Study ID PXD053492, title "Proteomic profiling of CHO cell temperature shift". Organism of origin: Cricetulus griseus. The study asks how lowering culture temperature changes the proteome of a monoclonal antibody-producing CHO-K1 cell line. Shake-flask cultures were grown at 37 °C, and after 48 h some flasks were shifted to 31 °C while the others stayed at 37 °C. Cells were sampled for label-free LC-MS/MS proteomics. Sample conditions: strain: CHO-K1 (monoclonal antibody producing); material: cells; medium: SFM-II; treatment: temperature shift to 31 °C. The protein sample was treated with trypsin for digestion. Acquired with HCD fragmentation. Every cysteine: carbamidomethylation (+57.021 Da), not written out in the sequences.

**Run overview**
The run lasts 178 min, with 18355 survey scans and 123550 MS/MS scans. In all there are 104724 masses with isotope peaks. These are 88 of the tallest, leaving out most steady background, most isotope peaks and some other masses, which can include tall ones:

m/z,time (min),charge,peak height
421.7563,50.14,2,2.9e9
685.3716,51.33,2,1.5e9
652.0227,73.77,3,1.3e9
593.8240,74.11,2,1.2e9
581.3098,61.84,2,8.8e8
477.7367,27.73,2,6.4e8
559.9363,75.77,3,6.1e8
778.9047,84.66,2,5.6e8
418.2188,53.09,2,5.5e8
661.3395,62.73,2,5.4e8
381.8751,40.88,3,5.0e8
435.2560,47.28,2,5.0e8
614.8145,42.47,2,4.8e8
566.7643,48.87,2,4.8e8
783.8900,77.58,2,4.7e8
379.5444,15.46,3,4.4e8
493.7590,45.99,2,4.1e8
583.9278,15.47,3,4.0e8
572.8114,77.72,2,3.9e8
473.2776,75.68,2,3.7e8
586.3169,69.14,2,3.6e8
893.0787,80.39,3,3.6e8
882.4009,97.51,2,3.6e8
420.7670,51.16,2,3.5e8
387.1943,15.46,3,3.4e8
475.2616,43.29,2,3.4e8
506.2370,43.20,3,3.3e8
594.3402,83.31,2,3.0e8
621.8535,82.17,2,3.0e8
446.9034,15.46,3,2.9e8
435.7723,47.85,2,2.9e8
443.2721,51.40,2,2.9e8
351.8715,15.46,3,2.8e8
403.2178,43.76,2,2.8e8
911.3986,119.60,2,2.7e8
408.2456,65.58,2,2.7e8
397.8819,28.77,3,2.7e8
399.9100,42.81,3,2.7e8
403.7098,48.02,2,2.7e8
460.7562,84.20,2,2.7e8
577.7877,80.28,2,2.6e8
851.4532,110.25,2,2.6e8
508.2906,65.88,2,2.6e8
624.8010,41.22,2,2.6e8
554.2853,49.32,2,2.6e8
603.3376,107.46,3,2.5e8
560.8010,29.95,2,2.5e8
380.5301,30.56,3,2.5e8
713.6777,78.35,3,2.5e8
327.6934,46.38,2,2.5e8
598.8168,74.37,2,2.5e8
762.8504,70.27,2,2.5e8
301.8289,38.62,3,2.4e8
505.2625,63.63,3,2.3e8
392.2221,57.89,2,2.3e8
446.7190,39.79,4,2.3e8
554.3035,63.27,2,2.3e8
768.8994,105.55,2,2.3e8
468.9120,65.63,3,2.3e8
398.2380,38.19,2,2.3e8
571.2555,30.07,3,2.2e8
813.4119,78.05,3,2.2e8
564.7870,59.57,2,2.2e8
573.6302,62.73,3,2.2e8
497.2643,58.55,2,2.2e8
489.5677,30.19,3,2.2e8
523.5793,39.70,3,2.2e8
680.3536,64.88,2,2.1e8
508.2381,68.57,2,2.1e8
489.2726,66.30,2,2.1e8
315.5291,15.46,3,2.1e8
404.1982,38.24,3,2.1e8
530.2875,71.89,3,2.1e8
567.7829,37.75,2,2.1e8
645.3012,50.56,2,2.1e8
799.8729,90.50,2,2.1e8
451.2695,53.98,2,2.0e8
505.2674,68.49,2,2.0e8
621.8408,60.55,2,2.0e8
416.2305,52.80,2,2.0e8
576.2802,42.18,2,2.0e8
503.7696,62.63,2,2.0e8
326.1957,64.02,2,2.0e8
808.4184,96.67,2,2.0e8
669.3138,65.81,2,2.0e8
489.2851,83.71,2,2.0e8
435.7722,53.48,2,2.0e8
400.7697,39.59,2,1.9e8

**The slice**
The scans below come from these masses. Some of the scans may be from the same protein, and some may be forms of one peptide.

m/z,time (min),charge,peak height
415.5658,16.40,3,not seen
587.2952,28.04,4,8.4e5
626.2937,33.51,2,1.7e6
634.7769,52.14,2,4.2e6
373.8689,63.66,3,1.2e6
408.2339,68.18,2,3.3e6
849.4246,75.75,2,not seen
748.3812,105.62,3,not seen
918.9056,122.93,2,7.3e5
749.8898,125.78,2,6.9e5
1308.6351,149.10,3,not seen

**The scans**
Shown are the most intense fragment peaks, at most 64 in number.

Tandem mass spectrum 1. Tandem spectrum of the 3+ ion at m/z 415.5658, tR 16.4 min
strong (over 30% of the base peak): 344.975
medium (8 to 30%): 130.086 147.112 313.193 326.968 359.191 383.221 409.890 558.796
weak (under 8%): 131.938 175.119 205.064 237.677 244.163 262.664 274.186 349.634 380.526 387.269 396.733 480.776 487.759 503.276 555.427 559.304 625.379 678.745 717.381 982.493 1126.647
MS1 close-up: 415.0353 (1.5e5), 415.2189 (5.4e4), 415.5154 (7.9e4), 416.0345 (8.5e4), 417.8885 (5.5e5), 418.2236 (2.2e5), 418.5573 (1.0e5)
First choice: KAAKEDVDAAVK (probable, 90%)
Source protein: Bifunctional glutamate/proline--tRNA ligase (EPRS1, Q7SIA2)
Explained peaks: [(147.112, "y1"), (503.276, "y5"), (717.381, "y7"), (359.191, "y7^2+"), (487.759, "y9^2+"), (558.796, "y11^2+"), (130.086, "y1-17"), (409.890, "prec-17^3+")]

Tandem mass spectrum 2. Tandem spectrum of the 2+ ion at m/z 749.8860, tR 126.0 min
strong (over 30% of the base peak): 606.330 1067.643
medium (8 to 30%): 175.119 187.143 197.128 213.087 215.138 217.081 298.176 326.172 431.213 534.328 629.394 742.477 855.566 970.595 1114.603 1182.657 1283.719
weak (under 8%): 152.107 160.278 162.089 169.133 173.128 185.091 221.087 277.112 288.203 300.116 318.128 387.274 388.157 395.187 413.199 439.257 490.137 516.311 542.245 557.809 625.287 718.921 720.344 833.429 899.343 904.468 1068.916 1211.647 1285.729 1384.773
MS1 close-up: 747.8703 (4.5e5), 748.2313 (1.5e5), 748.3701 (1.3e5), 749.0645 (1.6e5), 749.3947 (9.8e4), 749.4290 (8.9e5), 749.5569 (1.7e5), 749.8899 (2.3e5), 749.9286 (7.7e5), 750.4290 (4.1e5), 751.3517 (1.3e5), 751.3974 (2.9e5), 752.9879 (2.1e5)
First choice: TDAPPLALWDIMR (secure, 99%)
Source protein: tRNA (guanine(26)-N(2))-dimethyltransferase (H671_3g9520, A0A061IFK6)
Explained peaks: [(175.119, "y1"), (720.344, "y5"), (833.429, "y6"), (904.468, "y7"), (1114.603, "y9"), (557.809, "y9^2+"), (1211.647, "y10"), (606.330, "y10^2+"), (217.081, "b2")]
Probably co-isolated: LTTDPDLILEVLR/2 at m/z 749.43, with b2 215.138, y2 288.203, b4 431.213, y4 516.311, y5 629.394, y6 742.477, y7 855.566, y8 970.595, y9 1067.643, y11 1283.719

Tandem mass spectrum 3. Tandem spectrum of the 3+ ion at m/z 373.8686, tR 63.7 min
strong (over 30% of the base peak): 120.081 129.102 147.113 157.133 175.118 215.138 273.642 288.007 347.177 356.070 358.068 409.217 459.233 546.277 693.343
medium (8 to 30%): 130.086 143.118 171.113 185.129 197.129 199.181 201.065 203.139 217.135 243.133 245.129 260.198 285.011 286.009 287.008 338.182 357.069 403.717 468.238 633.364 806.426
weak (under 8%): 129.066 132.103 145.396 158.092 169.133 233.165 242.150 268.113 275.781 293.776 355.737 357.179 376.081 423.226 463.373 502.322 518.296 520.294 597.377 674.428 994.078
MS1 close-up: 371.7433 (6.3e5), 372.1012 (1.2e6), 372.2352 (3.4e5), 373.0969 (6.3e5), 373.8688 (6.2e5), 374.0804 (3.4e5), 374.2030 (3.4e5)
First choice: AIELFHAYR (secure, 99%)
Source protein: Tyrosine-protein phosphatase non-receptor type 9 (Ptpn9, A0A9J7FZS5)
Explained peaks: [(175.118, "y1"), (338.182, "y2"), (409.217, "y3"), (546.277, "y4"), (273.642, "y4^2+"), (693.343, "y5"), (347.177, "y5^2+"), (806.426, "y6"), (403.717, "y6^2+"), (468.238, "y7^2+"), (185.129, "b2"), (158.092, "y1-17"), (459.233, "y7-18^2+"), (157.133, "a2"), (215.138, "internal IE-28"), (243.133, "internal IE"), (120.081, "imm. F")]

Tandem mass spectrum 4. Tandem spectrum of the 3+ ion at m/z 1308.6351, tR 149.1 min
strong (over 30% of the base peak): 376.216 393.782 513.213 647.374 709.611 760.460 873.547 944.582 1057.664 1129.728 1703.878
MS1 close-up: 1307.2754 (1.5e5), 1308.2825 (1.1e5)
First choice: AFELDDTDAESGAAAVDLSVELEDTETALAILTAVTQK selected as M+1 (uncertain, 60%); alternatively something else (uncertain, 40%)
Source protein: Superkiller complex protein 3 (Ttc37, G3H761), if the peptide is right
Explained peaks: [(376.216, "y3"), (647.374, "y6"), (760.460, "y7"), (873.547, "y8"), (944.582, "y9"), (1057.664, "y10")]

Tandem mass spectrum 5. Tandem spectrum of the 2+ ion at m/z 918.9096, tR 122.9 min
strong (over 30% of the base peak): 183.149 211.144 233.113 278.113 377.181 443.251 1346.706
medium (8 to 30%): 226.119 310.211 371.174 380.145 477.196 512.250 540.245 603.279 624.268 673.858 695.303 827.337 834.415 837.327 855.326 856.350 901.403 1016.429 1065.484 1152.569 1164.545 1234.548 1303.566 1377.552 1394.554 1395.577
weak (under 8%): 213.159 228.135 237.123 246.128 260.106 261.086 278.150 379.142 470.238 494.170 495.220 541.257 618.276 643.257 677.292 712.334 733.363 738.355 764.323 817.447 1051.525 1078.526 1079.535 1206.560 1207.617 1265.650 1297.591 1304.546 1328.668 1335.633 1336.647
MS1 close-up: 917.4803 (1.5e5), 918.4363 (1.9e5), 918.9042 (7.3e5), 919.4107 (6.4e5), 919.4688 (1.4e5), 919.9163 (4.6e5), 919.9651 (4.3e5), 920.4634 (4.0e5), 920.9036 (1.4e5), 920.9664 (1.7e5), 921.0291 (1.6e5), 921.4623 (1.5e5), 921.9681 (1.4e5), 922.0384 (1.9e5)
First choice: YNVYPTYDFACPIVD (secure, 99%)
Source protein: Bifunctional glutamate/proline--tRNA ligase (EPRS1, Q7SIA2)
Explained peaks: [(233.113, "y2"), (443.251, "y4"), (603.279, "y5"), (1297.591, "y11"), (278.113, "b2"), (377.181, "b3"), (540.245, "b4"), (738.355, "b6"), (901.403, "b7"), (1016.429, "b8"), (1234.548, "b10"), (1394.554, "b11"), (260.106, "b2-18"), (261.086, "b2-17"), (1377.552, "b11-17"), (512.250, "a4"), (310.211, "internal PIV"), (371.174, "internal CPI"), (379.142, "internal FAC"), (380.145, "internal TYD"), (477.196, "internal PTYD"), (494.170, "internal DFAC"), (624.268, "internal PTYDF"), (695.303, "internal PTYDFA")]

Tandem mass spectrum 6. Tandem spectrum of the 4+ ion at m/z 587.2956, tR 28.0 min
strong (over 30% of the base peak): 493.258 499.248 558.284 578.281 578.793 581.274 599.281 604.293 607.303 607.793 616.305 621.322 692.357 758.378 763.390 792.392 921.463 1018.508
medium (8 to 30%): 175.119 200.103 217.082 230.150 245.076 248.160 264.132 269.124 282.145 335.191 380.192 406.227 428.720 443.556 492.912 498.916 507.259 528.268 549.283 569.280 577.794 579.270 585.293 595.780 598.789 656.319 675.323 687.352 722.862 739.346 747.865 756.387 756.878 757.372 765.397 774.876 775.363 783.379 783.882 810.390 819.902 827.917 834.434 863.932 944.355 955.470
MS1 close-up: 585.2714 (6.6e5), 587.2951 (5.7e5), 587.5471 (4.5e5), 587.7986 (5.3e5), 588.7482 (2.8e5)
First choice: QKTGQEYKPGNPPSAAAQSASTK (secure, 99%)
Source protein: Bifunctional glutamate/proline--tRNA ligase (EPRS1, Q7SIA2)
Explained peaks: [(248.160, "y2"), (335.191, "y3"), (406.227, "y4"), (493.258, "y5"), (621.322, "y6"), (692.357, "y7"), (763.390, "y8"), (834.434, "y9"), (921.463, "y10"), (1018.508, "y11"), (558.284, "y12^2+"), (756.387, "y16^2+"), (616.305, "b11^2+"), (443.556, "b12^3+"), (756.878, "b14^2+"), (792.392, "b15^2+"), (827.917, "b16^2+"), (230.150, "y2-18"), (604.293, "y6-17"), (675.323, "y7-17"), (549.283, "y12-18^2+"), (607.303, "b11-18^2+"), (607.793, "b11-17^2+"), (656.319, "b12-17^2+"), (747.865, "b14-18^2+"), (783.379, "b15-18^2+"), (783.882, "b15-17^2+"), (200.103, "internal AQ"), (264.132, "internal PPS-18"), (269.124, "internal PGN"), (282.145, "internal PPS")]

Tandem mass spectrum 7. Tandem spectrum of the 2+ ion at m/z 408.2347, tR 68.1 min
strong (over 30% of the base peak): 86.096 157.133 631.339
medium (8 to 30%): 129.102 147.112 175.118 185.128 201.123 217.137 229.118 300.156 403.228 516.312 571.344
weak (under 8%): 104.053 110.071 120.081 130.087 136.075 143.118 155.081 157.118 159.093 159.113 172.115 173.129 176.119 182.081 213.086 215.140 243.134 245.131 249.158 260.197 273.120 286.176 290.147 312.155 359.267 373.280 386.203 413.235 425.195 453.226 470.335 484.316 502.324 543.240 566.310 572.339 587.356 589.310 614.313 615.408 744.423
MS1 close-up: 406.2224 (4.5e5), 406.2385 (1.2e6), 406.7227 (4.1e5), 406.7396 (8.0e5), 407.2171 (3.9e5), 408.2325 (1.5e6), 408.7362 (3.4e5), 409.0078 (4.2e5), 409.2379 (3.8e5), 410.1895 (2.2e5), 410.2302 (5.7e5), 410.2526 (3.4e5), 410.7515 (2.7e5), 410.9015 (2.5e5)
First choice: ALDLLDR (secure, 98%)
Source protein: Mitogen-activated protein kinase (Mapk3, A0A8C2M7E0)
Explained peaks: [(175.118, "y1"), (290.147, "y2"), (403.228, "y3"), (516.312, "y4"), (631.339, "y5"), (744.423, "y6"), (185.128, "b2"), (300.156, "b3"), (413.235, "b4"), (273.120, "y2-17"), (386.203, "y3-17"), (614.313, "y5-17"), (157.133, "a2"), (201.123, "internal LD-28"), (229.118, "internal LD"), (86.096, "imm. L/I")]

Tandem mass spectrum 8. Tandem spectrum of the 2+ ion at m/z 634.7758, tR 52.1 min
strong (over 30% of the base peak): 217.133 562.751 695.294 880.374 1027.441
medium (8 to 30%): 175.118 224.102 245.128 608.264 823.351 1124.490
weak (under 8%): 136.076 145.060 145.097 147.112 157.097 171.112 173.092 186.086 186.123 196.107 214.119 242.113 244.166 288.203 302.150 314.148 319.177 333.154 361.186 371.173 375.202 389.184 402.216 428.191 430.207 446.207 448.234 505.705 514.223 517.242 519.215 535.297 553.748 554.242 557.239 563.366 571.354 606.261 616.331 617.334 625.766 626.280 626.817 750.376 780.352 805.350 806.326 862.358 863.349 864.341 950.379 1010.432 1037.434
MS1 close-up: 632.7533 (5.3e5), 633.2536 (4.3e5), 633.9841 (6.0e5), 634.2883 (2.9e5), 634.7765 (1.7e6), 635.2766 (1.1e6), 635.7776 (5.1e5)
First choice: GSPFGQSCCLR (secure, 99%)
Source protein: Bifunctional glutamate/proline--tRNA ligase (EPRS1, Q7SIA2)
Explained peaks: [(175.118, "y1"), (288.203, "y2"), (448.234, "y3"), (608.264, "y4"), (695.294, "y5"), (823.351, "y6"), (880.374, "y7"), (1027.441, "y8"), (514.223, "y8^2+"), (1124.490, "y9"), (562.751, "y9^2+"), (606.261, "y10^2+"), (145.060, "b2"), (242.113, "b3"), (389.184, "b4"), (446.207, "b5"), (805.350, "y6-18"), (806.326, "y6-17"), (862.358, "y7-18"), (863.349, "y7-17"), (505.705, "y8-17^2+"), (553.748, "y9-18^2+"), (554.242, "y9-17^2+"), (224.102, "b3-18"), (371.173, "b4-18"), (428.191, "b5-18"), (557.239, "b6-17"), (214.119, "a3"), (361.186, "a4"), (625.766, "prec-18^2+"), (186.086, "internal GQ"), (217.133, "internal PF-28"), (245.128, "internal PF"), (302.150, "internal PFG"), (333.154, "internal FGQ"), (430.207, "internal PFGQ"), (517.242, "internal PFGQS")]

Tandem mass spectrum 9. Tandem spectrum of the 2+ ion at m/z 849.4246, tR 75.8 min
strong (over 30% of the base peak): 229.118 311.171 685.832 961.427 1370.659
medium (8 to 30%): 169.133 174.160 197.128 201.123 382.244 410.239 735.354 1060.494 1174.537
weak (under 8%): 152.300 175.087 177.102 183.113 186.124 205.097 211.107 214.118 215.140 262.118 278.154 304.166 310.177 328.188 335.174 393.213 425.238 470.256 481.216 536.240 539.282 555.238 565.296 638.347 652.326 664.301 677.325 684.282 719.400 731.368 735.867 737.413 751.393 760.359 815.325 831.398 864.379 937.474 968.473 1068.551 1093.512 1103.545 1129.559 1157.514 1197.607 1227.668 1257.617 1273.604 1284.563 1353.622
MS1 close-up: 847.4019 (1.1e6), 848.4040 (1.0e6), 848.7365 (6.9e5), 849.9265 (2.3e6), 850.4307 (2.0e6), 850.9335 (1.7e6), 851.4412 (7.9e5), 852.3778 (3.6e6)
First choice: EVVPVNVPEAQEEMK (secure, 99%)
Source protein: Bifunctional glutamate/proline--tRNA ligase (EPRS1, Q7SIA2)
Explained peaks: [(278.154, "y2"), (536.240, "y4"), (664.301, "y5"), (864.379, "y7"), (961.427, "y8"), (481.216, "y8^2+"), (1060.494, "y9"), (1174.537, "y10"), (1273.604, "y11"), (1370.659, "y12"), (685.832, "y12^2+"), (229.118, "b2"), (328.188, "b3"), (425.238, "b4"), (638.347, "b6"), (737.413, "b7"), (1157.514, "y10-17"), (1353.622, "y12-17"), (677.325, "y12-17^2+"), (211.107, "b2-18"), (310.177, "b3-18"), (719.400, "b7-18"), (201.123, "a2"), (169.133, "internal VP-28"), (186.124, "internal VN-28"), (197.128, "internal VP"), (214.118, "internal VN"), (311.171, "internal PVN"), (410.239, "internal VPVN"), (555.238, "internal PEAQE"), (684.282, "internal PEAQEE")]

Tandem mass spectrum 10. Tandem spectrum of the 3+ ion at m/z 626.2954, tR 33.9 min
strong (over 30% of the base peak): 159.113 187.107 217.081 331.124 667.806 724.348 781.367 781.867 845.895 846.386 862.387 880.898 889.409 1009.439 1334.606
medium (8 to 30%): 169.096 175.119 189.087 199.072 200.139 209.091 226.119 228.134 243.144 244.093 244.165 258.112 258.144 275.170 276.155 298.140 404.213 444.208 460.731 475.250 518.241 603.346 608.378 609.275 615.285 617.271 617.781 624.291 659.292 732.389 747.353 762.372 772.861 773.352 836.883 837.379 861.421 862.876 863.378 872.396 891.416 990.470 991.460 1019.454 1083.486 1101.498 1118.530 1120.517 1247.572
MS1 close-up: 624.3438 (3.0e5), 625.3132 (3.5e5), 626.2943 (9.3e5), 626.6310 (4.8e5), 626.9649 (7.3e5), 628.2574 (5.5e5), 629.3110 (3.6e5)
First choice: VSENLSEQEEEKAEQK (secure, 99%)
Source protein: tRNA (guanine(26)-N(2))-dimethyltransferase (H671_3g9520, A0A061IFK6)
Explained peaks: [(275.170, "y2"), (404.213, "y3"), (475.250, "y4"), (603.346, "y5"), (732.389, "y6"), (861.421, "y7"), (990.470, "y8"), (1118.530, "y9"), (1247.572, "y10"), (624.291, "y10^2+"), (1334.606, "y11"), (667.806, "y11^2+"), (724.348, "y12^2+"), (781.367, "y13^2+"), (845.895, "y14^2+"), (889.409, "y15^2+"), (187.107, "b2"), (258.144, "y2-17"), (1101.498, "y9-17"), (615.285, "y10-18^2+"), (659.292, "y11-17^2+"), (772.861, "y13-17^2+"), (836.883, "y14-18^2+"), (837.379, "y14-17^2+"), (880.898, "y15-17^2+"), (169.096, "b2-18"), (298.140, "b3-18"), (159.113, "a2"), (189.087, "internal SE-28"), (199.072, "internal SE-18"), (200.139, "internal KA"), (217.081, "internal SE"), (228.134, "internal NL"), (244.093, "internal EN"), (331.124, "internal SEN"), (444.208, "internal SENL"), (781.867, "y13^2+ isotope")]

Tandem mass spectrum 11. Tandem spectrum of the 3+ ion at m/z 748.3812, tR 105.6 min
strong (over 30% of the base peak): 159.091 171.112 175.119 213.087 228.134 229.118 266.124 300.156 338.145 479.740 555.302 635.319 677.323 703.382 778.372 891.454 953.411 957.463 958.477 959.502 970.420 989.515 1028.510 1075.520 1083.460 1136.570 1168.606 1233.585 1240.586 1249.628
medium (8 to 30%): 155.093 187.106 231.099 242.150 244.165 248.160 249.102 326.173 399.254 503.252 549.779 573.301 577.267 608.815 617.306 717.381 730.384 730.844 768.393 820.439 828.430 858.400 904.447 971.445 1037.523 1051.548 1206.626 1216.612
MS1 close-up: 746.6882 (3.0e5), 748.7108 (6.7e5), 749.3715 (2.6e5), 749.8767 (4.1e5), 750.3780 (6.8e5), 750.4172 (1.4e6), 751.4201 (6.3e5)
First choice: HQLGGPIWADPIHDLDFVGR (probable, 90%)
Source protein: tRNA (guanine(26)-N(2))-dimethyltransferase (H671_3g9520, A0A061IFK6)
Explained peaks: [(175.119, "y1"), (958.477, "y8"), (479.740, "y8^2+"), (1168.606, "y10"), (904.447, "y16^2+"), (989.515, "y18^2+"), (266.124, "b2"), (703.382, "b7"), (1075.520, "b10"), (249.102, "b2-17"), (228.134, "internal LGG"), (326.173, "internal DPI"), (159.091, "imm. W")]

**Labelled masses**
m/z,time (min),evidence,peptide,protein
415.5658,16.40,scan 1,KAAKEDVDAAVK,EPRS1
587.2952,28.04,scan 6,QKTGQEYKPGNPPSAAAQSASTK,EPRS1
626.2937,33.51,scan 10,VSENLSEQEEEKAEQK,tRNA (guanine(26)-N(2))-dimethyltransferase (A0A061IFK6)
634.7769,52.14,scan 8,GSPFGQSCCLR,EPRS1
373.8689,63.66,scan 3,AIELFHAYR,Ptpn9
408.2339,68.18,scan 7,ALDLLDR,Mapk3
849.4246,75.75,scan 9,EVVPVNVPEAQEEMK,EPRS1
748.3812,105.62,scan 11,HQLGGPIWADPIHDLDFVGR,tRNA (guanine(26)-N(2))-dimethyltransferase (A0A061IFK6)
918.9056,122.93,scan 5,YNVYPTYDFACPIVD,EPRS1
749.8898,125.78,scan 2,TDAPPLALWDIMR,tRNA (guanine(26)-N(2))-dimethyltransferase (A0A061IFK6)
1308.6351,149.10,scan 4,AFELDDTDAESGAAAVDLSVELEDTETALAILTAVTQK selected as M+1 (uncertain),"Ttc37, if the peptide is right"

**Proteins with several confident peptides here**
- Scans 1, 5, 6, 8 and 9: 5 peptides of Bifunctional glutamate/proline--tRNA ligase (EPRS1, Q7SIA2). These scans cover residues 329-339, 371-385, 514-528, 770-781 and 792-814 of its 1511 residues.
- Scans 2, 10 and 11: 3 peptides of tRNA (guanine(26)-N(2))-dimethyltransferase (H671_3g9520, A0A061IFK6). These scans cover residues 78-93, 354-373 and 457-469 of its 746 residues.